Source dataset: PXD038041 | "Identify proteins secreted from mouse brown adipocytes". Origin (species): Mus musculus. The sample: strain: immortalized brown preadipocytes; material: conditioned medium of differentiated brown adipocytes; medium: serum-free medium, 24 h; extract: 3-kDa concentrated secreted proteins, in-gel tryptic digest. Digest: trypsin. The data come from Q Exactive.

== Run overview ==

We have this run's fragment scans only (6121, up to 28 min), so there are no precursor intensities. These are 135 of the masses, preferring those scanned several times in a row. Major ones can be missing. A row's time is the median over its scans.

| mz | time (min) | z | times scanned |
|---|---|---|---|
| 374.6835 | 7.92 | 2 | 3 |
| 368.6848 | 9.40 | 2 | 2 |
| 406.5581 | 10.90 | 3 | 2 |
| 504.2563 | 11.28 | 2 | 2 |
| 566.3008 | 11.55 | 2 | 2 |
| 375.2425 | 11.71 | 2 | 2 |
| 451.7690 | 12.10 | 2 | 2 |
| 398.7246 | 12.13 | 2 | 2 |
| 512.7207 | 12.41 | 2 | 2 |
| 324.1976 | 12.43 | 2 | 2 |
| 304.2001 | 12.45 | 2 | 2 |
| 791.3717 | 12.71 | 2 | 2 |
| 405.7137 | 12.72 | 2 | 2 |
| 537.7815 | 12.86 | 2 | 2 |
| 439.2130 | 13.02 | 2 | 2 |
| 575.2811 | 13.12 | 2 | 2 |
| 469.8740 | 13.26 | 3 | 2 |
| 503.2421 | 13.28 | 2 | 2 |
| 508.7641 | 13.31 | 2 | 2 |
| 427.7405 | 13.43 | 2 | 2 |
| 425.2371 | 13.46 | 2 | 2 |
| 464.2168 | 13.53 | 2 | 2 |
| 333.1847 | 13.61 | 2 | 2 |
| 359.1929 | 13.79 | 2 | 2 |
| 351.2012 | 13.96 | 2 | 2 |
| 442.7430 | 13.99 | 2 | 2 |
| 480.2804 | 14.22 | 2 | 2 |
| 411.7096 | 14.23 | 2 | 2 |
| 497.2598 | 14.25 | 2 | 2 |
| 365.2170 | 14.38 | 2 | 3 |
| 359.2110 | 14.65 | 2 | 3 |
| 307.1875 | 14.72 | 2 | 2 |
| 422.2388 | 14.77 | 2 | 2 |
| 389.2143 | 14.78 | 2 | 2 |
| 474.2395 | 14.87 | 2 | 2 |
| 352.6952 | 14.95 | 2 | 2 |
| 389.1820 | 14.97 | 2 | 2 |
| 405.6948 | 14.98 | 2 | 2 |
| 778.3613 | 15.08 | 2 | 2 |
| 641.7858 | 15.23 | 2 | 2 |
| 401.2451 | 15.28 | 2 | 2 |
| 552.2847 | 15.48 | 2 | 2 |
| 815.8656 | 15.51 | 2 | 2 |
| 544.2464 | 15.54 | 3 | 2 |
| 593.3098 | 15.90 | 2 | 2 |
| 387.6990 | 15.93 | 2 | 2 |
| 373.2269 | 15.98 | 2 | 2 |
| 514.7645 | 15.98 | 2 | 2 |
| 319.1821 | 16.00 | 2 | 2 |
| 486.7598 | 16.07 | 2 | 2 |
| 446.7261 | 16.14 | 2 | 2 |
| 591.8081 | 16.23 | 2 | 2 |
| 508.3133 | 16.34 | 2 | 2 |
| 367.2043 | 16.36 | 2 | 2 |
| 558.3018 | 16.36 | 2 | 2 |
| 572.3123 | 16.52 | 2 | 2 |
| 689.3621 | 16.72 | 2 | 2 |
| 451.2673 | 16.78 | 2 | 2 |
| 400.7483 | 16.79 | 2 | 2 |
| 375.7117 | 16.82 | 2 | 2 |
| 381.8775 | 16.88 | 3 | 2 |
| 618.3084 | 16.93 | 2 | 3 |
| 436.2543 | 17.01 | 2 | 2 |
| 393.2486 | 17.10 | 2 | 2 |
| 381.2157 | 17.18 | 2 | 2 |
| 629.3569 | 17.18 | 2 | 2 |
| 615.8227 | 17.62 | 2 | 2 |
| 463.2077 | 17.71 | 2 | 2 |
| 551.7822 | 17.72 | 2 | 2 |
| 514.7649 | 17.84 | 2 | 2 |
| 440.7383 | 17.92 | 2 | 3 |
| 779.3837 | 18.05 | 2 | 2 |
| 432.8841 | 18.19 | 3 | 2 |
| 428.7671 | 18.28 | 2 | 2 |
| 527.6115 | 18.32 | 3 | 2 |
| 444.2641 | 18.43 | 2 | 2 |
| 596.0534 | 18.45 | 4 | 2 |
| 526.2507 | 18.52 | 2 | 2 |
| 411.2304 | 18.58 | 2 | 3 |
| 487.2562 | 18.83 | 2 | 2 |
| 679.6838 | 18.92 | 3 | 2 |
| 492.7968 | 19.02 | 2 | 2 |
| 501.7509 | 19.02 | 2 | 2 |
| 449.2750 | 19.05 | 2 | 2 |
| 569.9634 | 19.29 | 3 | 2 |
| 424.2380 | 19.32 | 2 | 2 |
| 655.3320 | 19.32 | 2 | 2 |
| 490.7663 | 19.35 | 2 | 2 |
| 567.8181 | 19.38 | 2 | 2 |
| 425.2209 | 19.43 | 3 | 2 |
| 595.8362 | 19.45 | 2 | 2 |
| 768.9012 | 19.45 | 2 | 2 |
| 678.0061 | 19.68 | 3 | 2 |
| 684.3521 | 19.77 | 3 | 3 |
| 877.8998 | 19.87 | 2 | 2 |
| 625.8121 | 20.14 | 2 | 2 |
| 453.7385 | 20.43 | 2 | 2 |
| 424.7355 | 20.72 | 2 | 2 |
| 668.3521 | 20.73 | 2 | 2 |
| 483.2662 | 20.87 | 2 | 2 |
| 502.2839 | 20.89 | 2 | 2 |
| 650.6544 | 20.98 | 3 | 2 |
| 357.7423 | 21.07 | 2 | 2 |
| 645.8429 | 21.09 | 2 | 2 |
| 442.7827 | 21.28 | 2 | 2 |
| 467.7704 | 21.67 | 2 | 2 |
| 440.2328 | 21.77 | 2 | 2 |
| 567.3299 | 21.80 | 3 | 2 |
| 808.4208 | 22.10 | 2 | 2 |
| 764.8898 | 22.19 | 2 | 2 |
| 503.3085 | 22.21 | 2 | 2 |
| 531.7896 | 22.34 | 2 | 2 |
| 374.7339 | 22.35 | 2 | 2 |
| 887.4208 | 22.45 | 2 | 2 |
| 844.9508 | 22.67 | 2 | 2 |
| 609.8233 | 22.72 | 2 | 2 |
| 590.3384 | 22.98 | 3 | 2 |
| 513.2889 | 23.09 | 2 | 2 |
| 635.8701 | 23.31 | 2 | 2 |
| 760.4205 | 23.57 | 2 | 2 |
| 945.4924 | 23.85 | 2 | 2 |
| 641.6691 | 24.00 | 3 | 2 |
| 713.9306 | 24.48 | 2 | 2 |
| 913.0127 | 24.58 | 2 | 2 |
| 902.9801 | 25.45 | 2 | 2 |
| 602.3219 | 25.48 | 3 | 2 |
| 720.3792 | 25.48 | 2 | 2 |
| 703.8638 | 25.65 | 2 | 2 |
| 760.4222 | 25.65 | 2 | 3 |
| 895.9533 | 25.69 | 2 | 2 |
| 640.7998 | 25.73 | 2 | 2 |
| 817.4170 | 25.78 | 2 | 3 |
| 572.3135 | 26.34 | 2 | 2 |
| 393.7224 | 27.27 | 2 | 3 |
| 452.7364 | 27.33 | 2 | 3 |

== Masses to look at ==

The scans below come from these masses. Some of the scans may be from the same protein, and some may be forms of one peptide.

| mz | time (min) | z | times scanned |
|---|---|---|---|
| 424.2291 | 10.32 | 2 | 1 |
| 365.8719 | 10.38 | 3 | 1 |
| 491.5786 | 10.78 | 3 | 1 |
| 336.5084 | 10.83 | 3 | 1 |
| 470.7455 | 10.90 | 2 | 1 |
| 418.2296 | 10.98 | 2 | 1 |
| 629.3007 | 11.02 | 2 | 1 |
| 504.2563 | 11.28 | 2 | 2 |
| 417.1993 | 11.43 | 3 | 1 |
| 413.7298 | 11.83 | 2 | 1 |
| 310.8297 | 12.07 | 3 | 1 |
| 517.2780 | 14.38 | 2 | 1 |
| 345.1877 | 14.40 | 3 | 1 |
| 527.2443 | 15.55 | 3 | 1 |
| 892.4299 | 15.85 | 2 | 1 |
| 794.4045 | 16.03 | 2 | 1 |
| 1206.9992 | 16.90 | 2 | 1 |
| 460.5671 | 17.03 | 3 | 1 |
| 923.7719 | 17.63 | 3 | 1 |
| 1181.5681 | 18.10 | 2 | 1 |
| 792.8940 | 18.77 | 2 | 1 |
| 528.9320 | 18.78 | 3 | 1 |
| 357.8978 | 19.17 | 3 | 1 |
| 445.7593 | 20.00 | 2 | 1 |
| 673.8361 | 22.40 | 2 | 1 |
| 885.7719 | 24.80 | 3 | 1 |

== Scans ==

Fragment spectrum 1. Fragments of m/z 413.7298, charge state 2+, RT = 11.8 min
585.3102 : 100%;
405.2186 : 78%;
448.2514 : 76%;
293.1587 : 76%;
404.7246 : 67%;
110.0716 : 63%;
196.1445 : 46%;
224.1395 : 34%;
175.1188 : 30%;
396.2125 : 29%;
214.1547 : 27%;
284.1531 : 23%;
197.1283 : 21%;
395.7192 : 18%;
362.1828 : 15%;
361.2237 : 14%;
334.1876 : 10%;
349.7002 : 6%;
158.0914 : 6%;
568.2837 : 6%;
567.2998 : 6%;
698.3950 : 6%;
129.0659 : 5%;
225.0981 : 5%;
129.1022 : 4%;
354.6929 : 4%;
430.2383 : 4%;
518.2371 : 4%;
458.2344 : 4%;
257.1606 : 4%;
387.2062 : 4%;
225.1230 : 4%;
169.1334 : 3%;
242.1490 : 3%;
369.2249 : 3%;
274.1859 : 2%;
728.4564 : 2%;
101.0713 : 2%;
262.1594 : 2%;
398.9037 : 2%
Candidate: QLHSSVR (very high, 99%)
Protein: ARF GTPase-activating protein GIT1 (Git1, Q68FF6) (or a close relative)
Assigned peaks: {"a1": 101.0713, "imm(H)": 110.0716, "y1-NH3": 158.0914, "y1": 175.1188, "a2": 214.1547, "b2-H2O": 224.1395, "int(HS)": 225.0981, "b2-NH3": 225.1230, "b2": 242.1490, "y2-NH3": 257.1606, "y2": 274.1859, "y5-H2O²⁺": 284.1531, "y5²⁺": 293.1587, "y6²⁺": 349.7002, "b3-NH3": 362.1828, "prec-H2O²⁺": 404.7246, "prec-NH3²⁺": 405.2186, "y4-H2O": 430.2383, "y4": 448.2514, "y5-H2O": 567.2998, "y5-NH3": 568.2837, "y5": 585.3102, "y6": 698.3950}

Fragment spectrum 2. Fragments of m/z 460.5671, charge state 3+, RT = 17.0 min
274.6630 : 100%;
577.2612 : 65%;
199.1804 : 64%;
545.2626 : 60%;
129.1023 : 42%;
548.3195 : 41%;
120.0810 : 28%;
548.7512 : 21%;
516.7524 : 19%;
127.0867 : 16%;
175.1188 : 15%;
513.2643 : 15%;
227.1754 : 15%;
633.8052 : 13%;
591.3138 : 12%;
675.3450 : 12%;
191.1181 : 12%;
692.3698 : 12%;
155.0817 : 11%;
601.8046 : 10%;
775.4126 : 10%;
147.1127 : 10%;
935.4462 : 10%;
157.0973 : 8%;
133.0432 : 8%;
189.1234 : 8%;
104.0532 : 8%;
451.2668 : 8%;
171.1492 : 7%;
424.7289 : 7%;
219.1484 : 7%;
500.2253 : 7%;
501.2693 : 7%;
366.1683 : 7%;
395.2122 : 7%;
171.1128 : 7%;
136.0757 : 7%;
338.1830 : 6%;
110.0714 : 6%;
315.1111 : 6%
Candidate: LLGPC(+57.02)M(+15.99)EIM(+15.99)KR (very high, 99%)
Protein: cAMP-dependent protein kinase type II-beta regulatory subunit (Prkar2b, P31324)
Assigned peaks: {"imm(M)": 104.0532, "imm(C(cam))": 133.0432, "y1": 175.1188, "a2": 199.1804, "b2": 227.1754, "int(GPC(+57.02))": 315.1111, "y8³⁺": 366.1683, "y7²⁺": 500.2253, "y8-CH4SO²⁺": 516.7524, "y9-CH4SO²⁺": 545.2626, "y8²⁺": 548.7512, "y9²⁺": 577.2612, "y10-CH4SO²⁺": 601.8046, "y10²⁺": 633.8052, "y5-NH3": 675.3450, "y5": 692.3698, "y6-CH4SO": 775.4126, "y7-CH4SO": 935.4462}

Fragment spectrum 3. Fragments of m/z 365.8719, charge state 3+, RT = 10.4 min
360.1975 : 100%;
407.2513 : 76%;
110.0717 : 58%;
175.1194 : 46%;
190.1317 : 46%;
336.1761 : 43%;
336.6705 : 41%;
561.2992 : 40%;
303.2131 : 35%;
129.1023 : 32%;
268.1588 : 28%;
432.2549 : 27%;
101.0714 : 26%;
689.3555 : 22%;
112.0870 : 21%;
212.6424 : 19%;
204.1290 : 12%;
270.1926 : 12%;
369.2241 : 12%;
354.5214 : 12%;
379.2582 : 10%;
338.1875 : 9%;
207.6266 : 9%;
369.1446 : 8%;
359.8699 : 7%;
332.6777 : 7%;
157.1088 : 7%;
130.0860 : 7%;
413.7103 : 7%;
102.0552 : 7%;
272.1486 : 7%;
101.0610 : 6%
Candidate: RIHQEEKR (very high, 99%)
Protein: Septin-8 (Septin8, Q8CHH9)
Assigned peaks: {"imm(Q)": 101.0714, "imm(E)": 102.0552, "imm(H)": 110.0717, "imm(R-NH3)": 112.0870, "y1-H2O": 157.1088, "y1": 175.1194, "b3²⁺": 204.1290, "y3-H2O²⁺": 207.6266, "b4²⁺": 268.1588, "b2": 270.1926, "y4-H2O²⁺": 272.1486, "y2": 303.2131, "b5²⁺": 332.6777, "y5-H2O²⁺": 336.1761, "y5-NH3²⁺": 336.6705, "prec-H2O³⁺": 359.8699, "prec-NH3³⁺": 360.1975, "a3": 379.2582, "b3": 407.2513, "y6²⁺": 413.7103, "y3": 432.2549, "y4": 561.2992, "y5": 689.3555}

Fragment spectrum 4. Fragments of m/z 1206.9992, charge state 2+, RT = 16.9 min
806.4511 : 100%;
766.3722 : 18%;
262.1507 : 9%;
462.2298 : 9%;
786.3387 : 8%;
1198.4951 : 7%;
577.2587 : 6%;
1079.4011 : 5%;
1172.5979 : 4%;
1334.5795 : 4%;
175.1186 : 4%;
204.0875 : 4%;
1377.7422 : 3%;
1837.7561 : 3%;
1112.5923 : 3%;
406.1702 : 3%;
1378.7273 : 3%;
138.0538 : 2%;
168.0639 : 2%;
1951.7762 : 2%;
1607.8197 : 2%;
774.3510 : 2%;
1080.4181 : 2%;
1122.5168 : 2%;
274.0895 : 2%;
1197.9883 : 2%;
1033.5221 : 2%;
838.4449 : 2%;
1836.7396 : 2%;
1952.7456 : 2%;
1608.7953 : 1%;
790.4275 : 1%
Candidate: RASVC(+57.02)AEAYNPDEEEDDAESR (high, 90%)
Protein: cAMP-dependent protein kinase type II-beta regulatory subunit (Prkar2b, P31324)
Assigned peaks: {"y1": 175.1186, "y2": 262.1507, "y4": 462.2298, "y5": 577.2587, "b7": 774.3510, "y9": 1079.4011, "b10": 1122.5168, "prec-H2O²⁺": 1197.9883, "prec-NH3²⁺": 1198.4951, "b12": 1334.5795, "b16": 1836.7396, "b16 13C": 1837.7561, "b17": 1951.7762}

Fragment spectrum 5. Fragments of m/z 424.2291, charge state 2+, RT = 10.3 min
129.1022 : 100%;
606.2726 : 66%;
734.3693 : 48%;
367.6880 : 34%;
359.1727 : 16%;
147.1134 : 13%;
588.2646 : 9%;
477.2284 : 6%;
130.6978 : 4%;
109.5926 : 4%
Candidate: IKENSEK (high, 90%)
Assigned peaks: {"y1-H2O": 129.1022, "y1": 147.1134, "y6-NH3²⁺": 359.1727, "y6²⁺": 367.6880, "y4": 477.2284, "y5-H2O": 588.2646, "y5": 606.2726, "y6": 734.3693}

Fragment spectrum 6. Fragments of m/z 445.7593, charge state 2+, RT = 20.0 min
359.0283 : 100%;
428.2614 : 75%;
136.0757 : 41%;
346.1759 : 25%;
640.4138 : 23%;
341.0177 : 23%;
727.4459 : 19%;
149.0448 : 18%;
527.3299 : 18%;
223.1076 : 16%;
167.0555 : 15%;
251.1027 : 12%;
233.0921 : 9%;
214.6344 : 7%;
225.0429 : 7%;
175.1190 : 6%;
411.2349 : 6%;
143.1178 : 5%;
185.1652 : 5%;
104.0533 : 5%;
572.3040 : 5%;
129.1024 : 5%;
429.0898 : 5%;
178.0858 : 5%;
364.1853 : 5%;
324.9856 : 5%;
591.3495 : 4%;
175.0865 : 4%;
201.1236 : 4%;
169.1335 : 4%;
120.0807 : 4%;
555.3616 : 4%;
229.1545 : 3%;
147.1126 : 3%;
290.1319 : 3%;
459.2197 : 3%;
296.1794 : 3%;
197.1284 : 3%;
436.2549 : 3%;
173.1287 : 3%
Candidate: YSLVPVGR (very high, 99%)
Protein: Nectin-2 (Nectin2, P32507)
Assigned peaks: {"imm(Y)": 136.0757, "int(VP-CO)": 169.1335, "int(SL-CO)": 173.1287, "y1": 175.1190, "int(VP)": 197.1284, "int(SL)": 201.1236, "y4²⁺": 214.6344, "a2": 223.1076, "b2-H2O": 233.0921, "b2": 251.1027, "b3-H2O": 346.1759, "b3": 364.1853, "y4-NH3": 411.2349, "y4": 428.2614, "y5": 527.3299, "y6": 640.4138, "y7": 727.4459}

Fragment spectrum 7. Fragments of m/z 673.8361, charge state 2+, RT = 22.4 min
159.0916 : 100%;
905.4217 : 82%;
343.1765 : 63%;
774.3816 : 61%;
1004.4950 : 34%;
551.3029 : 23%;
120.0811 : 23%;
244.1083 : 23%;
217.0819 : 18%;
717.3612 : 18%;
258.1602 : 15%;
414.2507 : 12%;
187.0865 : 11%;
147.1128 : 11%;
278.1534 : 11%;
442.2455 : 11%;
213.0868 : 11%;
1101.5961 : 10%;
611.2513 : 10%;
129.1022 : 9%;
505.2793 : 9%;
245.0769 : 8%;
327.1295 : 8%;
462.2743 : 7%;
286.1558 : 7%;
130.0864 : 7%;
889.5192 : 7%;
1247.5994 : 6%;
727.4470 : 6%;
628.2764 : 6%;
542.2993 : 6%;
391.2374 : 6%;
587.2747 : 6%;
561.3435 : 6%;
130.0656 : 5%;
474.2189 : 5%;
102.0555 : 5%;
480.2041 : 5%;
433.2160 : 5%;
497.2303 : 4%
Candidate: VGWVMGPDNIMK (very high, 99%)
Protein: Kynurenine--oxoglutarate transaminase 1 (Kyat1, Q8BTY1)
Assigned peaks: {"a2": 129.1022, "y1-NH3": 130.0864, "y1": 147.1128, "imm(W)": 159.0916, "int(PD)": 213.0868, "int(GW)": 244.1083, "int(WV-CO)": 258.1602, "y2": 278.1534, "int(WV)": 286.1558, "int(PDN)": 327.1295, "b3": 343.1765, "y3": 391.2374, "a4": 414.2507, "b4": 442.2455, "int(GWVM)": 474.2189, "y4": 505.2793, "y10-NH3²⁺": 587.2747, "y6": 717.3612, "y7": 774.3816, "y8": 905.4217, "y9": 1004.4950, "y11": 1247.5994}

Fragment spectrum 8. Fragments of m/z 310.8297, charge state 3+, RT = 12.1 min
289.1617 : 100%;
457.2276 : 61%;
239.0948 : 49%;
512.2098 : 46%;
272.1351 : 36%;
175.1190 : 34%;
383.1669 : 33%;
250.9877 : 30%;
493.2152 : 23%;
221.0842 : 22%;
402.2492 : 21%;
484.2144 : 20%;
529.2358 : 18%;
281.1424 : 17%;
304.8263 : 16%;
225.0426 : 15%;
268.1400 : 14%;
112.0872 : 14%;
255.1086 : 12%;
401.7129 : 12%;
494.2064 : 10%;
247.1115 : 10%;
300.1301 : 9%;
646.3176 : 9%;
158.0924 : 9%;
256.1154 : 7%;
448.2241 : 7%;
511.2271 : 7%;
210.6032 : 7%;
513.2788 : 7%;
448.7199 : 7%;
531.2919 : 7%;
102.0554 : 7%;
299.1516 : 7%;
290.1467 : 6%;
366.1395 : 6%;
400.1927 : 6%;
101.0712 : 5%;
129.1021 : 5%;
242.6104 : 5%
Candidate: QRDELNR (very high, 99%)
Protein: Platelet-activating factor acetylhydrolase IB subunit beta (Pafah1b1, P63005)
Assigned peaks: {"a1": 101.0712, "imm(E)": 102.0554, "imm(R-NH3)": 112.0872, "y1-NH3": 158.0924, "y1": 175.1190, "b4-H2O²⁺": 256.1154, "b2-NH3": 268.1400, "y2-NH3": 272.1351, "y2": 289.1617, "prec-H2O³⁺": 304.8263, "b3-NH3": 383.1669, "b3": 400.1927, "y6²⁺": 401.7129, "y3": 402.2492, "b4-H2O": 511.2271, "b4-NH3": 512.2098, "y4-H2O": 513.2788, "b4": 529.2358, "y4": 531.2919, "y5": 646.3176}

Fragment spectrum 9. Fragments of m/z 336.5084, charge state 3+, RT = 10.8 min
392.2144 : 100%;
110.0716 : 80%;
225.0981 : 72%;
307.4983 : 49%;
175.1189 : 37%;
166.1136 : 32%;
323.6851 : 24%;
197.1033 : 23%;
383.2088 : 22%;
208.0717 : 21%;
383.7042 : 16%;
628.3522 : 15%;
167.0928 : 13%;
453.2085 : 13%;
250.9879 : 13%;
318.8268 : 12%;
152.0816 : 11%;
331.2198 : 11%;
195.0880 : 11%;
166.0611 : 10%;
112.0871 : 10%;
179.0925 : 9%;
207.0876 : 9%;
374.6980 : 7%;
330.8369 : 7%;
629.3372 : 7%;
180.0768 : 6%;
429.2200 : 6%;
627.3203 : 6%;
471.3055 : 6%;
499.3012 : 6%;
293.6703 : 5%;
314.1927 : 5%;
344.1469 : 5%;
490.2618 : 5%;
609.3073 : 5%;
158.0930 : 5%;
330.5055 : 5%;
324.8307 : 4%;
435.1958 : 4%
Candidate: SHHSLDRR (very high, 98%)
Protein: Fatty acid synthase (Fasn, P19096)
Assigned peaks: {"imm(H)": 110.0716, "imm(R-NH3)": 112.0871, "y1-NH3": 158.0930, "y2²⁺": 166.1136, "y1": 175.1189, "a2": 197.1033, "b2-H2O": 207.0876, "b2": 225.0981, "y7³⁺": 307.4983, "y2-NH3": 314.1927, "y5²⁺": 323.6851, "prec-H2O³⁺": 330.5055, "prec-NH3³⁺": 330.8369, "y2": 331.2198, "b3-H2O": 344.1469, "y6-H2O²⁺": 383.2088, "y6-NH3²⁺": 383.7042, "y6²⁺": 392.2144, "y3-NH3": 429.2200, "int(HSLD)": 453.2085, "y5-H2O": 628.3522, "y5-NH3": 629.3372}

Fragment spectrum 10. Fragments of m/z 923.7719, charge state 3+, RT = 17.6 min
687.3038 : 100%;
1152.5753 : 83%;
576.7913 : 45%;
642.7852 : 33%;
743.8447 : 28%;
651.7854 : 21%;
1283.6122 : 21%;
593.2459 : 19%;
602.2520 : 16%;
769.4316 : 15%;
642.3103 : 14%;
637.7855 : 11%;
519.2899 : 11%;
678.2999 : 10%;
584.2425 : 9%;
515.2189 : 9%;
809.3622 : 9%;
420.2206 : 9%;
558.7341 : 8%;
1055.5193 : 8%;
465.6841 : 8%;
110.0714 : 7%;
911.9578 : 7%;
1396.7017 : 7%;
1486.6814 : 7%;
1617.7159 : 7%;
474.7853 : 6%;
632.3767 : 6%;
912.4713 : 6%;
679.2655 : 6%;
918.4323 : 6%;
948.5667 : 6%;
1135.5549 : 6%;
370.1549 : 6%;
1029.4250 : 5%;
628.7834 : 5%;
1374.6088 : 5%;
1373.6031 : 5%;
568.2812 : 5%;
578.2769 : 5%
Candidate: TMHGHDHNVSSVAIMPNGDHIVSASR (very high, 99%)
Protein: Platelet-activating factor acetylhydrolase IB subunit beta (Pafah1b1, P63005)
Assigned peaks: {"imm(H)": 110.0714, "b3": 370.1549, "y4": 420.2206, "b8²⁺": 465.6841, "b9²⁺": 515.2189, "y5": 519.2899, "b10²⁺": 558.7341, "y11-NH3²⁺": 568.2812, "y11²⁺": 576.7913, "b11-H2O²⁺": 593.2459, "b11²⁺": 602.2520, "y6": 632.3767, "y12²⁺": 642.3103, "b12-H2O²⁺": 642.7852, "b12²⁺": 651.7854, "b13-H2O²⁺": 678.2999, "b6": 679.2655, "b13²⁺": 687.3038, "b14²⁺": 743.8447, "y7": 769.4316, "b15²⁺": 809.3622, "y18-NH3²⁺": 911.9578, "b9": 1029.4250, "y10": 1055.5193, "y11-NH3": 1135.5549, "y11": 1152.5753, "y12": 1283.6122, "b13": 1373.6031, "b13 13C": 1374.6088, "y13": 1396.7017, "b14": 1486.6814, "b15": 1617.7159}

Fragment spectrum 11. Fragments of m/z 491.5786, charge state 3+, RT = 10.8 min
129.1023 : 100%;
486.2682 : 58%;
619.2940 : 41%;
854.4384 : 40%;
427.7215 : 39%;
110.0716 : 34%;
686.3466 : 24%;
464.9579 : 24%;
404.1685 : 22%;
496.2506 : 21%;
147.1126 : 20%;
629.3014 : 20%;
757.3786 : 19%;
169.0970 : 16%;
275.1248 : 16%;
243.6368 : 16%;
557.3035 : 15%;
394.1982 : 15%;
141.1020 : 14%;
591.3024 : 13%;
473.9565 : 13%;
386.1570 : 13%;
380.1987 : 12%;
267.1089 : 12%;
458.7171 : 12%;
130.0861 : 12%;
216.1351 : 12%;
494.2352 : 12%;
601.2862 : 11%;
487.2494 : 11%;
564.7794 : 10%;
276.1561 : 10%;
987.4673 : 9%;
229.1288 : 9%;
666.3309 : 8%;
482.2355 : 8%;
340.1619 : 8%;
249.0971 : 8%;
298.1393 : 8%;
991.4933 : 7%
Candidate: SKEHHPAEAPGGQK (very high, 99%)
Protein: Calmodulin-regulated spectrin-associated protein 2 (Camsap2, Q8C1B1)
Assigned peaks: {"imm(H)": 110.0716, "y1-H2O": 129.1023, "y1-NH3": 130.0861, "int(PA-CO)": 141.1020, "y1": 147.1126, "int(PA)": 169.0970, "b2": 216.1351, "y5²⁺": 243.6368, "int(EH-H2O)": 249.0971, "int(EH)": 267.1089, "int(HH)": 275.1248, "int(PAE)": 298.1393, "int(PGGQ)": 340.1619, "int(EHH-H2O)": 386.1570, "b7²⁺": 394.1982, "int(EHH)": 404.1685, "y9²⁺": 427.7215, "b8²⁺": 458.7171, "b4": 482.2355, "y5": 486.2682, "y10-H2O²⁺": 487.2494, "b9²⁺": 494.2352, "y10²⁺": 496.2506, "y6": 557.3035, "y11²⁺": 564.7794, "a5": 591.3024, "b5-H2O": 601.2862, "b5": 619.2940, "y12²⁺": 629.3014, "y7": 686.3466, "y8": 757.3786, "y9": 854.4384, "b9": 987.4673, "y10": 991.4933}

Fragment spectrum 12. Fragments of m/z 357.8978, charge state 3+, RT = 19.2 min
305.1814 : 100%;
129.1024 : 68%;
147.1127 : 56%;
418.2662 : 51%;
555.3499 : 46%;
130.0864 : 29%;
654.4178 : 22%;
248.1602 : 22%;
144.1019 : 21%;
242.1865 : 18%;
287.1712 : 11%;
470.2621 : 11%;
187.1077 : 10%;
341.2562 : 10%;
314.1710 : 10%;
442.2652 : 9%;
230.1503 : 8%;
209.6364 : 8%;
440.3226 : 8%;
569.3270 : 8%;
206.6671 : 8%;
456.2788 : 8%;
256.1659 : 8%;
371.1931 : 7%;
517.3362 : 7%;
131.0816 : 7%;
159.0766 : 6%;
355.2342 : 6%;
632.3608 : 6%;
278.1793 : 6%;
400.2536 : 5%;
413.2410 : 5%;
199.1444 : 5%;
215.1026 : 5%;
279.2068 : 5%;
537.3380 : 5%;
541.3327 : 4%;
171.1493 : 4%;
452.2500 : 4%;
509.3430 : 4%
Candidate: LKVVDVIGTK (very high, 99%)
Protein: cAMP-dependent protein kinase type II-beta regulatory subunit (Prkar2b, P31324)
Assigned peaks: {"y1-H2O": 129.1024, "y1-NH3": 130.0864, "int(GT-CO)": 131.0816, "y1": 147.1127, "int(GT)": 159.0766, "int(VV-CO)": 171.1493, "int(VD-CO)": 187.1077, "int(VV)": 199.1444, "y4²⁺": 209.6364, "int(VD)": 215.1026, "y2-H2O": 230.1503, "b2": 242.1865, "y2": 248.1602, "b5²⁺": 278.1793, "y3-H2O": 287.1712, "y3": 305.1814, "int(VVD)": 314.1710, "b3": 341.2562, "y4-H2O": 400.2536, "int(VVDV)": 413.2410, "y4": 418.2662, "b4": 440.3226, "int(KVVD)": 442.2652, "y5": 517.3362, "b5-H2O": 537.3380, "b5": 555.3499, "y6": 632.3608, "b6": 654.4178}

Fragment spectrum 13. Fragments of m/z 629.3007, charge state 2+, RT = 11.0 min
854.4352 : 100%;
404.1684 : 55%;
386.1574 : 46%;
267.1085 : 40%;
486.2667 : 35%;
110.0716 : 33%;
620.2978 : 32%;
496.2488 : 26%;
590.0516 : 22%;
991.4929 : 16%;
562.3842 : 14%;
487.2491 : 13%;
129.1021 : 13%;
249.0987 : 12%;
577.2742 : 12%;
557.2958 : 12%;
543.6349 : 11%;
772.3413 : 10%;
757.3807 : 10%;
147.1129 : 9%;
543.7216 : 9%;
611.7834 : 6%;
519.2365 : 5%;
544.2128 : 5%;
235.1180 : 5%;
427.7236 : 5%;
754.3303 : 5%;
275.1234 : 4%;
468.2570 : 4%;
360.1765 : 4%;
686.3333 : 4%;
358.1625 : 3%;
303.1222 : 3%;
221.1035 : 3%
Compared with scan 11, this peptide measures about 215.13 Da lighter. Recurring here: scan 11's y5, y6, y7, y8, y9, y9²⁺, y10 and y10²⁺. Shifted by that mass: scan 11's b4 to 267.1085 (b2 here), b5 to 404.1684 (b3 here), b9 to 772.3413 (b7 here).
Candidate: EHHPAEAPGGQK (very high, 99%)
Protein: Calmodulin-regulated spectrin-associated protein 2 (Camsap2, Q8C1B1)
Assigned peaks: {"imm(H)": 110.0716, "y1-H2O": 129.1021, "y1": 147.1129, "int(HP)": 235.1180, "b2-H2O": 249.0987, "b2": 267.1085, "int(HH)": 275.1234, "b3-H2O": 386.1574, "b3": 404.1684, "y9²⁺": 427.7236, "y5": 486.2667, "y10-H2O²⁺": 487.2491, "y10²⁺": 496.2488, "y6": 557.2958, "prec-H2O²⁺": 620.2978, "y7": 686.3333, "b7-H2O": 754.3303, "y8": 757.3807, "b7": 772.3413, "y9": 854.4352, "y10": 991.4929}

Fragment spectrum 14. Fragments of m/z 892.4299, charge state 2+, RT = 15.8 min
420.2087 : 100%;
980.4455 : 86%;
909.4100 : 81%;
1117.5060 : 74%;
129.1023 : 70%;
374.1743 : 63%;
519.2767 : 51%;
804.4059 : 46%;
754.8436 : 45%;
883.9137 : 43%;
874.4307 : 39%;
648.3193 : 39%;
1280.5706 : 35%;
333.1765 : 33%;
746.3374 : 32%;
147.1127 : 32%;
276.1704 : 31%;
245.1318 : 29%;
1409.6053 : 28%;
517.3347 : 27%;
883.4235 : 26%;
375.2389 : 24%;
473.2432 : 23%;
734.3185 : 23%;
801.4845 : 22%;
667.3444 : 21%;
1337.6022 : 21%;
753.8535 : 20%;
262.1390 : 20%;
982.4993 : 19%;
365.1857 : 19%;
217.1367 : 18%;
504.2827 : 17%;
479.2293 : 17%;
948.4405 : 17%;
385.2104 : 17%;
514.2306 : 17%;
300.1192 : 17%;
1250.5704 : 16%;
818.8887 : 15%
Candidate: FKVEYHAGGSTQNSMK (very high, 99%)
Protein: Adenosine kinase (Adk, P55264)
Assigned peaks: {"y1-H2O": 129.1023, "y1": 147.1127, "b2": 276.1704, "y3": 365.1857, "b3": 375.2389, "y4": 479.2293, "b4": 504.2827, "b5": 667.3444, "y14-NH3²⁺": 746.3374, "b14²⁺": 753.8535, "y14²⁺": 754.8436, "b6": 804.4059, "y15²⁺": 818.8887, "prec-H2O²⁺": 883.4235, "prec-NH3²⁺": 883.9137, "y9": 909.4100, "y10": 980.4455, "y11": 1117.5060, "y12": 1280.5706, "y13": 1409.6053}

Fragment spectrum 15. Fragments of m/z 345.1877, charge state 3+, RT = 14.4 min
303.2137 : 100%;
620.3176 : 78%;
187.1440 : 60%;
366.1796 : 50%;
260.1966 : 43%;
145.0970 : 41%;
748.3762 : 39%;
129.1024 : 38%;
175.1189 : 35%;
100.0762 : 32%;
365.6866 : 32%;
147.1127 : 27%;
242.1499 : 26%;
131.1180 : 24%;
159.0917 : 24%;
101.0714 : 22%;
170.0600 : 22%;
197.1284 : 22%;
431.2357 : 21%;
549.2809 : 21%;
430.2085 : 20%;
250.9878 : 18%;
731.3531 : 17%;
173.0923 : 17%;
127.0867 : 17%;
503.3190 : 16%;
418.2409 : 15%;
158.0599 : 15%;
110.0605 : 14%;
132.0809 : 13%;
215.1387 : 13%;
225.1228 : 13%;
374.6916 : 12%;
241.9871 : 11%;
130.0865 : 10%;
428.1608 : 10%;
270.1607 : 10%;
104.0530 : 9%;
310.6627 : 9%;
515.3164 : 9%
Candidate: ATLQAMDKR (very high, 99%)
Protein: Kynurenine--oxoglutarate transaminase 1 (Kyat1, Q8BTY1)
Assigned peaks: {"imm(Q)": 101.0714, "imm(M)": 104.0530, "a2": 145.0970, "b2": 173.0923, "y1": 175.1189, "int(TL-CO)": 187.1440, "int(TL-H2O)": 197.1284, "int(TL)": 215.1387, "int(LQ)": 242.1499, "y2": 303.2137, "y5²⁺": 310.6627, "y6-H2O²⁺": 365.6866, "y6-NH3²⁺": 366.1796, "y6²⁺": 374.6916, "y3": 418.2409, "y7²⁺": 431.2357, "y4": 549.2809, "y5": 620.3176, "y6": 748.3762}

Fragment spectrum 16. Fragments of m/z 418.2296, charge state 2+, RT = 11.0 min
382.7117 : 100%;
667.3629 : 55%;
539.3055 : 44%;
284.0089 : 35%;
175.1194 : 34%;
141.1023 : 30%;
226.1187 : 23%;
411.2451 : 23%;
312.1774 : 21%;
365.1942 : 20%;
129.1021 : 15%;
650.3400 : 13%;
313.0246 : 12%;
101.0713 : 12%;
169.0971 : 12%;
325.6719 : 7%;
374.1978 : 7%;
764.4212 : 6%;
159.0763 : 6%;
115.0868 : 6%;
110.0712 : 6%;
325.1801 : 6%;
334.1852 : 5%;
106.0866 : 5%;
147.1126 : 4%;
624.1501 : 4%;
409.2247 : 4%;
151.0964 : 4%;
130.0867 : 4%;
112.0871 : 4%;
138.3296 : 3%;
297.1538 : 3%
Candidate: APQQVHR (very high, 99%)
Protein: Adenylosuccinate lyase (Adsl, P54822)
Assigned peaks: {"imm(Q)": 101.0713, "imm(H)": 110.0712, "imm(R-NH3)": 112.0871, "a2": 141.1023, "b2": 169.0971, "y1": 175.1194, "int(PQ)": 226.1187, "b3": 297.1538, "y2": 312.1774, "y5-NH3²⁺": 325.6719, "y5²⁺": 334.1852, "int(QVH)": 365.1942, "y6-NH3²⁺": 374.1978, "y6²⁺": 382.7117, "prec-H2O²⁺": 409.2247, "y3": 411.2451, "y4": 539.3055, "y5-NH3": 650.3400, "y5": 667.3629, "y6": 764.4212}

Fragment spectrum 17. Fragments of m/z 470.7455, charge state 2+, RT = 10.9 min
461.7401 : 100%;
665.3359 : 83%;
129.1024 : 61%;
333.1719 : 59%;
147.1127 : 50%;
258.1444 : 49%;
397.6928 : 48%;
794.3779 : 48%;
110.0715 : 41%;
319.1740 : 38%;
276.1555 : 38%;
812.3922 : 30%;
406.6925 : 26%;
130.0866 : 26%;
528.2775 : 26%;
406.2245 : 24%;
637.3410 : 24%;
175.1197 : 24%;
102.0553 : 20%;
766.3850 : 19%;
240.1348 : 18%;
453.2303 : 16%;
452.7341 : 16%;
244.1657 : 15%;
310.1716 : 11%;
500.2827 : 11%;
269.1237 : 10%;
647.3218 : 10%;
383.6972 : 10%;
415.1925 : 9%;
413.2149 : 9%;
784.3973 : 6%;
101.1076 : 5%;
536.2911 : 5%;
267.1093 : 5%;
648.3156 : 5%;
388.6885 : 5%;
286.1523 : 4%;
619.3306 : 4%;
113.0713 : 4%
Candidate: ERELHEK (very high, 99%)
Protein: Septin-8 (Septin8, Q8CHH9)
Assigned peaks: {"imm(K)": 101.1076, "a1": 102.0553, "imm(H)": 110.0715, "y1-H2O": 129.1024, "y1-NH3": 130.0866, "y1": 147.1127, "y2-H2O": 258.1444, "int(HE)": 267.1093, "b2-NH3": 269.1237, "y2": 276.1555, "b2": 286.1523, "b5²⁺": 333.1719, "b6-H2O²⁺": 388.6885, "b6²⁺": 397.6928, "y6²⁺": 406.2245, "y3": 413.2149, "b3": 415.1925, "prec-H2O²⁺": 461.7401, "a4": 500.2827, "b4": 528.2775, "int(RELH)": 536.2911, "a5": 637.3410, "b5-H2O": 647.3218, "b5-NH3": 648.3156, "b5": 665.3359, "a6": 766.3850, "b6": 794.3779}

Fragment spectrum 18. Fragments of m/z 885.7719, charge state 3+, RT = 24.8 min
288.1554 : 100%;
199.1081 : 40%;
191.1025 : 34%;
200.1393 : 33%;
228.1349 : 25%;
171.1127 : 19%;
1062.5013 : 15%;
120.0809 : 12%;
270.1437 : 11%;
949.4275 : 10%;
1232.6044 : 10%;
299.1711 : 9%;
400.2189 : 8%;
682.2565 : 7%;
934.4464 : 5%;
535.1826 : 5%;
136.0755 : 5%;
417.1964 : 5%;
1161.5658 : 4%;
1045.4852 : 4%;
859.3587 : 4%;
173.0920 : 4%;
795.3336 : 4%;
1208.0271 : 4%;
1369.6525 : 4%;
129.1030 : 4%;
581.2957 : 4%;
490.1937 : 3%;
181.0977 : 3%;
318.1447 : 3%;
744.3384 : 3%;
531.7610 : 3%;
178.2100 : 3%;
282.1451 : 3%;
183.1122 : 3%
Candidate: NIATYEEQLVALFGTNM(+15.99)DIVEPTA (high, 90%)
Protein: cAMP-dependent protein kinase type II-beta regulatory subunit (Prkar2b, P31324)
Assigned peaks: {"imm(F)": 120.0809, "imm(Y)": 136.0755, "int(VA)": 171.1127, "y2-H2O": 173.0920, "int(PT-H2O)": 181.0977, "y2": 191.1025, "int(PT)": 199.1081, "a2": 200.1393, "b2": 228.1349, "y3-H2O": 270.1437, "b3-NH3": 282.1451, "y3": 288.1554, "b3": 299.1711, "b4": 400.2189, "y4": 417.1964, "int(NM(+15.99)DI)": 490.1937, "b8": 949.4275, "b9-NH3": 1045.4852, "b9": 1062.5013, "b10": 1161.5658, "b11": 1232.6044}

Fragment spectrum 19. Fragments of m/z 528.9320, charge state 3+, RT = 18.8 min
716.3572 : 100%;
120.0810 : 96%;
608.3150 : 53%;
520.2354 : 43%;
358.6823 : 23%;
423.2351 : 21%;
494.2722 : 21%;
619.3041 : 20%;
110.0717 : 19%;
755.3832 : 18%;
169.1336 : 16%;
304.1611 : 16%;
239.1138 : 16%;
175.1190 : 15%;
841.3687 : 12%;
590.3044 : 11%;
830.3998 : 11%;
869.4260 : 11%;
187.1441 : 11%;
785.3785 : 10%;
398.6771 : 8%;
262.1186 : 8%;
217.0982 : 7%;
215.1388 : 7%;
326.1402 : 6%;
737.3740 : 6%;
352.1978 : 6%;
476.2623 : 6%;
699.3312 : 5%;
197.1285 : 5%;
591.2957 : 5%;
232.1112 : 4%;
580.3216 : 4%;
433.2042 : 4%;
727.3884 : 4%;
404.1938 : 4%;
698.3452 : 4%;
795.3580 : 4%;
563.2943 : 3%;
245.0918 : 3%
Candidate: HTLAANFNPVSEER (very high, 99%)
Protein: Cation-dependent mannose-6-phosphate receptor (M6pr, P24668)
Assigned peaks: {"imm(H)": 110.0717, "imm(F)": 120.0810, "int(PV-CO)": 169.1336, "y1": 175.1190, "int(TL-CO)": 187.1441, "int(PV)": 197.1285, "int(TL)": 215.1388, "b2": 239.1138, "int(NF)": 262.1186, "y2": 304.1611, "b3": 352.1978, "y6²⁺": 358.6823, "int(AANF)": 404.1938, "b4": 423.2351, "y3": 433.2042, "b5-H2O": 476.2623, "b5": 494.2722, "y4": 520.2354, "a6": 580.3216, "b6-H2O": 590.3044, "b6": 608.3150, "y5": 619.3041, "y6-H2O": 698.3452, "y6-NH3": 699.3312, "y6": 716.3572, "a7": 727.3884, "b7-H2O": 737.3740, "b7": 755.3832, "y7": 830.3998, "b8": 869.4260}

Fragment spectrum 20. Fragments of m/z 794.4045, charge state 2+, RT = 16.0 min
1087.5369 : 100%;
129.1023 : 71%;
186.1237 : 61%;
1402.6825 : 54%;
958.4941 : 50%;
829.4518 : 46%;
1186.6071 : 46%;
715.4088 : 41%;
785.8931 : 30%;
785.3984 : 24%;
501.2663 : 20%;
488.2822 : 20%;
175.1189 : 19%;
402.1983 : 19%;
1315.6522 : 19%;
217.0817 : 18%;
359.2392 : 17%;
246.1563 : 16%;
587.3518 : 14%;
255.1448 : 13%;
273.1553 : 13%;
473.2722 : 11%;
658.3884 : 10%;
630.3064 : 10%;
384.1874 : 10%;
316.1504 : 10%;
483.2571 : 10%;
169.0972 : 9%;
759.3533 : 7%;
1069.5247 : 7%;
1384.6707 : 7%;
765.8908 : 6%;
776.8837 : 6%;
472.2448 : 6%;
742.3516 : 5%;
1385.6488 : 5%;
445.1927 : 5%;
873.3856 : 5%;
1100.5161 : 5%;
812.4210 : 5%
Candidate: GKSEVEENGAVEIAR (very high, 99%)
Protein: cAMP-dependent protein kinase type II-beta regulatory subunit (Prkar2b, P31324)
Assigned peaks: {"b2-NH3": 169.0972, "y1": 175.1189, "b2": 186.1237, "int(SE)": 217.0817, "y2": 246.1563, "b3-H2O": 255.1448, "b3": 273.1553, "int(SEV)": 316.1504, "y3": 359.2392, "b4-H2O": 384.1874, "b4": 402.1983, "int(SEVE)": 445.1927, "a5": 473.2722, "b5-H2O": 483.2571, "y4": 488.2822, "b5": 501.2663, "y5": 587.3518, "b6": 630.3064, "y6": 658.3884, "y7": 715.4088, "b7": 759.3533, "y14²⁺": 765.8908, "prec-H2O²⁺": 785.3984, "prec-NH3²⁺": 785.8931, "y8-NH3": 812.4210, "y8": 829.4518, "y9": 958.4941, "y10-H2O": 1069.5247, "y10": 1087.5369, "b11": 1100.5161, "y11": 1186.6071, "y12": 1315.6522, "y13-H2O": 1384.6707, "y13-NH3": 1385.6488, "y13": 1402.6825}

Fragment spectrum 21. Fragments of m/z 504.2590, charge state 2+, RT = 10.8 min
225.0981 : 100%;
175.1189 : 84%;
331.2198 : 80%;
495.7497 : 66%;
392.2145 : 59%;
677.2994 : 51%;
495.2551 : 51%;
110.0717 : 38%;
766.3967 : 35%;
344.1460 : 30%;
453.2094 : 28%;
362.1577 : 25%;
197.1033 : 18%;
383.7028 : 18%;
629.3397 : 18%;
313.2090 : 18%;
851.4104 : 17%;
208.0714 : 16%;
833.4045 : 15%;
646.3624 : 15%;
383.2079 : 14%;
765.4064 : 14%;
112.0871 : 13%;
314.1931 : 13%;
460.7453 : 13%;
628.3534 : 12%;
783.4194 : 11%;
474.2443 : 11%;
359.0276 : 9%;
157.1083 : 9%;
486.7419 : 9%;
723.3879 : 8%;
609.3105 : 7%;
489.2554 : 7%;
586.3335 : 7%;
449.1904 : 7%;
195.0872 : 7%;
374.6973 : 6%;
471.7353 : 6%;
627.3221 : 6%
Same neutral mass as scan 9, at another charge and at about the same time. Shared peaks include scan 9's b2, y1, y2 and y6²⁺.
Candidate: SHHSLDRR (very high, 99%)
Protein: Fatty acid synthase (Fasn, P19096)
Assigned peaks: {"imm(H)": 110.0717, "imm(R-NH3)": 112.0871, "y1-H2O": 157.1083, "y1": 175.1189, "a2": 197.1033, "b2": 225.0981, "y2-H2O": 313.2090, "y2-NH3": 314.1931, "y2": 331.2198, "b3-H2O": 344.1460, "b3": 362.1577, "y6-H2O²⁺": 383.2079, "y6-NH3²⁺": 383.7028, "y6²⁺": 392.2145, "b4": 449.1904, "int(HSLD)": 453.2094, "y7²⁺": 460.7453, "prec-H2O²⁺": 495.2551, "prec-NH3²⁺": 495.7497, "y5-H2O": 628.3534, "y5-NH3": 629.3397, "y5": 646.3624, "b6": 677.2994, "y6-H2O": 765.4064, "y6-NH3": 766.3967, "y6": 783.4194, "b7": 833.4045}

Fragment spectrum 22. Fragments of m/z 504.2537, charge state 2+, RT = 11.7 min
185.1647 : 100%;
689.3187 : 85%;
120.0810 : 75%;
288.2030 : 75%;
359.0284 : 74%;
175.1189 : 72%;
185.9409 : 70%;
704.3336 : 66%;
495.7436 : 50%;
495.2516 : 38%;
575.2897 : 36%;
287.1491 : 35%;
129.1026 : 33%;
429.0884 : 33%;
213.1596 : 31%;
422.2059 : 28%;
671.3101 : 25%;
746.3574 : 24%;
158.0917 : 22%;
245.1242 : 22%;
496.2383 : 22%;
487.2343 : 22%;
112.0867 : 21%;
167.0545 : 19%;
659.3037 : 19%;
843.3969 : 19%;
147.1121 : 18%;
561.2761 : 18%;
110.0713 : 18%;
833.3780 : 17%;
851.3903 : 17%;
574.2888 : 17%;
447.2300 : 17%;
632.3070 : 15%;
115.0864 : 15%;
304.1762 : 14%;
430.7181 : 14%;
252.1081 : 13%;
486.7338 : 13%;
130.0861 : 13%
Candidate: FREQANSR (very high, 99%)
Protein: Cytosolic iron-sulfur assembly component 3 (Ciao3, Q7TMW6)
Assigned peaks: {"imm(R-NH3)": 112.0867, "imm(F)": 120.0810, "y1-NH3": 158.0917, "y1": 175.1189, "y2-NH3": 245.1242, "b2-NH3": 287.1491, "b2": 304.1762, "y7-NH3²⁺": 422.2059, "y7²⁺": 430.7181, "y4": 447.2300, "prec-H2O²⁺": 495.2516, "prec-NH3²⁺": 495.7436, "b4": 561.2761, "y5": 575.2897, "b5": 632.3070, "y6": 704.3336, "b6": 746.3574, "b7": 833.3780, "y7-NH3": 843.3969}

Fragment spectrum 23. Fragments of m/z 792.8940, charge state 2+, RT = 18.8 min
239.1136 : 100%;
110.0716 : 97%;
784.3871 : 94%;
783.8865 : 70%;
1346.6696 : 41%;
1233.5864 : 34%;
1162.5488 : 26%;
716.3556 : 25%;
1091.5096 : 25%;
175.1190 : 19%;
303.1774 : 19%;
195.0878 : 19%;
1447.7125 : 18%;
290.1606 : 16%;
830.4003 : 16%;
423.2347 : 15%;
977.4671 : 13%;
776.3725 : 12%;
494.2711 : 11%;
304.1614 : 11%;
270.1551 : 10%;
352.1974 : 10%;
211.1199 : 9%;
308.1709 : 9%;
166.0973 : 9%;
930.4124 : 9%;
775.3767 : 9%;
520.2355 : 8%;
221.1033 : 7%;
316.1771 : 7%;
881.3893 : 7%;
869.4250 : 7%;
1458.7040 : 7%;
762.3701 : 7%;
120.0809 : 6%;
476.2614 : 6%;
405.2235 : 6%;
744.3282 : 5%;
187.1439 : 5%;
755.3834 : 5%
Same neutral mass as scan 19, in a different charge state and at about the same time. Recurring here: that scan's b5, b7, b8, y1, y2, y4, y6 and y7.
Candidate: HTLAANFNPVSEER (very high, 99%)
Protein: Cation-dependent mannose-6-phosphate receptor (M6pr, P24668)
Assigned peaks: {"imm(H)": 110.0716, "imm(F)": 120.0809, "y1": 175.1190, "a2": 211.1199, "b2-H2O": 221.1033, "b2": 239.1136, "y2": 304.1614, "b3": 352.1974, "b4-H2O": 405.2235, "b4": 423.2347, "b5-H2O": 476.2614, "b5": 494.2711, "y4": 520.2355, "y6": 716.3556, "b7": 755.3834, "prec-H2O²⁺": 783.8865, "prec-H2O²⁺ 13C": 784.3871, "y7": 830.4003, "b8": 869.4250, "y8": 977.4671, "y9": 1091.5096, "y10": 1162.5488, "y11": 1233.5864, "y12": 1346.6696, "y13": 1447.7125}

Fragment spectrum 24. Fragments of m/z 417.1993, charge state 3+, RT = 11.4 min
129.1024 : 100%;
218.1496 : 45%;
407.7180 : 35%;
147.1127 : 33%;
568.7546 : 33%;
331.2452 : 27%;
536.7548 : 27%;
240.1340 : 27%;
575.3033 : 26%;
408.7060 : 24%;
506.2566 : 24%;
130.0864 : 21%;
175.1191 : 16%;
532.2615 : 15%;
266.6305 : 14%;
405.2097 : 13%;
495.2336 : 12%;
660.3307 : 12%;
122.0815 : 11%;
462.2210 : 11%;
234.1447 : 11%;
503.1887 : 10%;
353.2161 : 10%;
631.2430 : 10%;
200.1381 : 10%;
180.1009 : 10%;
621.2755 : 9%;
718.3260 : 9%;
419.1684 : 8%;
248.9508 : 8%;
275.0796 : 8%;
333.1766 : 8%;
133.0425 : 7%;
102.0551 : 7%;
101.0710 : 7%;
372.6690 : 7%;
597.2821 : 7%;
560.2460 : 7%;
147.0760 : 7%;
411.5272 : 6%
Candidate: IM(+15.99)RDPDTGNSK (very high, 99%)
Protein: Splicing factor 3B subunit 4 (Sf3b4, Q8QZY9)
Assigned peaks: {"y1-H2O": 129.1024, "y1-NH3": 130.0864, "y1": 147.1127, "y2": 234.1447, "b4²⁺": 266.6305, "b6²⁺": 372.6690, "y4": 405.2097, "prec-NH3³⁺": 411.5272, "int(M(+15.99)RD)": 419.1684, "y9²⁺": 495.2336, "y5": 506.2566, "b4": 532.2615, "y10-CH4SO²⁺": 536.7548, "y10-NH3²⁺": 560.2460, "y10²⁺": 568.7546, "y6": 621.2755, "y7": 718.3260}

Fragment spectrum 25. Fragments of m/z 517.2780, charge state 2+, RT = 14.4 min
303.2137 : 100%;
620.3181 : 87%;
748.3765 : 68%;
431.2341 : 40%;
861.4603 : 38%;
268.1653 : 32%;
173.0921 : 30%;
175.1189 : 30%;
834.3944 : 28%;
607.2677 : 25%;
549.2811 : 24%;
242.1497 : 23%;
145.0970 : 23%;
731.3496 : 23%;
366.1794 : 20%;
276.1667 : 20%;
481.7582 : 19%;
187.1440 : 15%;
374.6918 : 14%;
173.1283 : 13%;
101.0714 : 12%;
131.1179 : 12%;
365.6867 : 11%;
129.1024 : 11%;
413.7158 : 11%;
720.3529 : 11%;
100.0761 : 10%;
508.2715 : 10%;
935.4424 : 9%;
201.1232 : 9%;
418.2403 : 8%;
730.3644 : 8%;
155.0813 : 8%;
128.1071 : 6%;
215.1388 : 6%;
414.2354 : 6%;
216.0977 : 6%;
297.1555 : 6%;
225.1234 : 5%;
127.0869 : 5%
The same neutral mass as scan 15, in a different charge state and at about the same time. The peaks in common include scan 15's y1, y2, y3, y4, y5, y6, y6²⁺ and y7²⁺.
Candidate: ATLQAMDKR (very high, 99%)
Protein: Kynurenine--oxoglutarate transaminase 1 (Kyat1, Q8BTY1)
Assigned peaks: {"imm(Q)": 101.0714, "a2": 145.0970, "b2-H2O": 155.0813, "b2": 173.0921, "y1": 175.1189, "int(TL-CO)": 187.1440, "int(TL)": 215.1388, "int(LQ)": 242.1497, "b3-H2O": 268.1653, "y2": 303.2137, "y6-H2O²⁺": 365.6867, "y6-NH3²⁺": 366.1794, "y6²⁺": 374.6918, "b4": 414.2354, "y3": 418.2403, "y7²⁺": 431.2341, "y8²⁺": 481.7582, "prec-H2O²⁺": 508.2715, "y4": 549.2811, "y5": 620.3181, "y6-H2O": 730.3644, "y6": 748.3765, "y7": 861.4603}
Likely co-fragmented peptide: VTNLSEDTR (2+, m/z 517.76): b2 201.1232, y2 276.1667, y5 607.2677, y6 720.3529, y7 834.3944, y8 935.4424

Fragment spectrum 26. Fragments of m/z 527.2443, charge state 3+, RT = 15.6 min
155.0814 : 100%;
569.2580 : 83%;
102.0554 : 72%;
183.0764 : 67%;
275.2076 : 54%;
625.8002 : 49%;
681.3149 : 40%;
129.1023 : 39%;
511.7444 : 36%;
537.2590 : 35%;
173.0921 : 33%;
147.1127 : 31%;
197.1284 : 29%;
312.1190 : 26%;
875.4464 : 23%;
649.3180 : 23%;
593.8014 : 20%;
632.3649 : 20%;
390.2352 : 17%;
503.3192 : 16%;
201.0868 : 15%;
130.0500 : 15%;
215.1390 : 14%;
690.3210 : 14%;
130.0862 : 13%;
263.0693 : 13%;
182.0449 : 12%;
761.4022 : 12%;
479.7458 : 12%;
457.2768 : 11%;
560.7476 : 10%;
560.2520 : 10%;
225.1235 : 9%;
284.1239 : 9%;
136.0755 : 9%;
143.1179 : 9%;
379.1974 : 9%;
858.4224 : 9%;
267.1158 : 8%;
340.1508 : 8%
Candidate: EAELDM(+15.99)NEELDKK (very high, 99%)
Protein: Platelet-activating factor acetylhydrolase IB subunit beta (Pafah1b1, P63005)
Assigned peaks: {"a1": 102.0554, "y1-H2O": 129.1023, "y1-NH3": 130.0862, "y1": 147.1127, "a2": 173.0921, "b2-H2O": 183.0764, "b2": 201.0868, "int(DM(+15.99))": 263.0693, "y2": 275.2076, "b3-H2O": 312.1190, "y3": 390.2352, "y8-CH4SO²⁺": 479.7458, "y4": 503.3192, "y8²⁺": 511.7444, "y9-CH4SO²⁺": 537.2590, "y9-H2O²⁺": 560.2520, "y9-NH3²⁺": 560.7476, "y9²⁺": 569.2580, "y10-CH4SO²⁺": 593.8014, "y10²⁺": 625.8002, "y5": 632.3649, "y11-H2O²⁺": 681.3149, "y11²⁺": 690.3210, "y6": 761.4022, "y7-NH3": 858.4224, "y7": 875.4464}

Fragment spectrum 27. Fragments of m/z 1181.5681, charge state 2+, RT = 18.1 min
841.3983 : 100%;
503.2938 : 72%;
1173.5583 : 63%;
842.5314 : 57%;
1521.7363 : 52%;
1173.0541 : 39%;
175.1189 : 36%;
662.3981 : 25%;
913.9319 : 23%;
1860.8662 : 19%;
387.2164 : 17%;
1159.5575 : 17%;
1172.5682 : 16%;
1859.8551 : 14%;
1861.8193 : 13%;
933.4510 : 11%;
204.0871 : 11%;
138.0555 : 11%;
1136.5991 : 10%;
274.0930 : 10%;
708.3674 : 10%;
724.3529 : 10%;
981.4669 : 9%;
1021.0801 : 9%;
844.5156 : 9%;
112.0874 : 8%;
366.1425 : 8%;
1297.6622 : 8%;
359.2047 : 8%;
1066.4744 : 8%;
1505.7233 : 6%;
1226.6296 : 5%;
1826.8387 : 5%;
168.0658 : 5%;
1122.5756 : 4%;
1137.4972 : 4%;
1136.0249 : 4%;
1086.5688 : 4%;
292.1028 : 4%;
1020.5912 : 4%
Candidate: MVRPNQDGTLIASC(+57.02)SNDQTVR (high, 90%)
Protein: Platelet-activating factor acetylhydrolase IB subunit beta (Pafah1b1, P63005)
Assigned peaks: {"imm(R-NH3)": 112.0874, "y1": 175.1189, "b3": 387.2164, "y4": 503.2938, "b6-H2O": 708.3674, "y13-NH3²⁺": 724.3529, "b7": 841.3983, "b9-H2O": 981.4669, "y10": 1137.4972, "prec-H2O²⁺": 1172.5682, "prec-NH3²⁺": 1173.0541, "prec-NH3²⁺ 13C": 1173.5583, "y14": 1521.7363, "b17": 1859.8551, "y17-H2O": 1860.8662, "y17-NH3": 1861.8193}

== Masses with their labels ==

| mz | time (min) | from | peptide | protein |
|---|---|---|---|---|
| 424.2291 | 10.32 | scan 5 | IKENSEK | - |
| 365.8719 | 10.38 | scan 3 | RIHQEEKR | Septin8 |
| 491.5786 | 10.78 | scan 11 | SKEHHPAEAPGGQK | Camsap2 |
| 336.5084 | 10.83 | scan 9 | SHHSLDRR | Fasn |
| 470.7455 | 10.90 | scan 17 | ERELHEK | Septin8 |
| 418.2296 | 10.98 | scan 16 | APQQVHR | Adsl |
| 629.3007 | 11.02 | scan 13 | EHHPAEAPGGQK | Camsap2 |
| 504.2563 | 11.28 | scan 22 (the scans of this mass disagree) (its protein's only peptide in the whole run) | FREQANSR | Ciao3 (rests on one peptide) |
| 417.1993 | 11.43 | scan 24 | IM(+15.99)RDPDTGNSK | Sf3b4 |
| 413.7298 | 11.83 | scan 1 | QLHSSVR | Git1 (or a close relative) |
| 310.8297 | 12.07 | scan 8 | QRDELNR | Pafah1b1 |
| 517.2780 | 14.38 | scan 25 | ATLQAMDKR | Kyat1 |
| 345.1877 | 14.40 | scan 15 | ATLQAMDKR | Kyat1 |
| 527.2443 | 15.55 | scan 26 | EAELDM(+15.99)NEELDKK | Pafah1b1 |
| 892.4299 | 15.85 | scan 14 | FKVEYHAGGSTQNSMK | Adk |
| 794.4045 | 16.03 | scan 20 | GKSEVEENGAVEIAR | Prkar2b |
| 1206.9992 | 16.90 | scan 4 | RASVC(+57.02)AEAYNPDEEEDDAESR | Prkar2b |
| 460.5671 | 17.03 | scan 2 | LLGPC(+57.02)M(+15.99)EIM(+15.99)KR | Prkar2b |
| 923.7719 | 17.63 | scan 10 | TMHGHDHNVSSVAIMPNGDHIVSASR | Pafah1b1 |
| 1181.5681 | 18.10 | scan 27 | MVRPNQDGTLIASC(+57.02)SNDQTVR | Pafah1b1 |
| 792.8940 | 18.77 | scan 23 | HTLAANFNPVSEER | M6pr |
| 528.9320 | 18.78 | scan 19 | HTLAANFNPVSEER | M6pr |
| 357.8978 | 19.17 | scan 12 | LKVVDVIGTK | Prkar2b |
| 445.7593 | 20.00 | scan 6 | YSLVPVGR | Nectin2 |
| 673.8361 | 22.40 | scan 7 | VGWVMGPDNIMK | Kyat1 |
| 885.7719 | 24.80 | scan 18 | NIATYEEQLVALFGTNM(+15.99)DIVEPTA | Prkar2b |

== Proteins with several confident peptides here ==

- Scans 2, 4, 12, 18 and 20: 5 peptides of cAMP-dependent protein kinase type II-beta regulatory subunit (Prkar2b, P31324). These scans cover residues 110-130, 284-293, 327-341 and 382-416 of its 416 residues.
- Scans 3 and 17: 2 peptides of Septin-8 (Septin8, Q8CHH9). These scans cover residues 363-369 and 375-382 of its 429 residues.
- Scans 7, 15 and 25: 2 peptides of Kynurenine--oxoglutarate transaminase 1 (Kyat1, Q8BTY1). These scans cover residues 256-267 and 406-414 of its 424 residues.
- Scans 8, 10, 26 and 27: 4 peptides of Platelet-activating factor acetylhydrolase IB subunit beta (Pafah1b1, P63005). These scans cover residues 7-13, 34-46, 187-212 and 239-259 of its 410 residues.
- Scans 11 and 13: 2 peptides of Calmodulin-regulated spectrin-associated protein 2 (Camsap2, Q8C1B1). These scans cover residues 202-215 of its 1461 residues.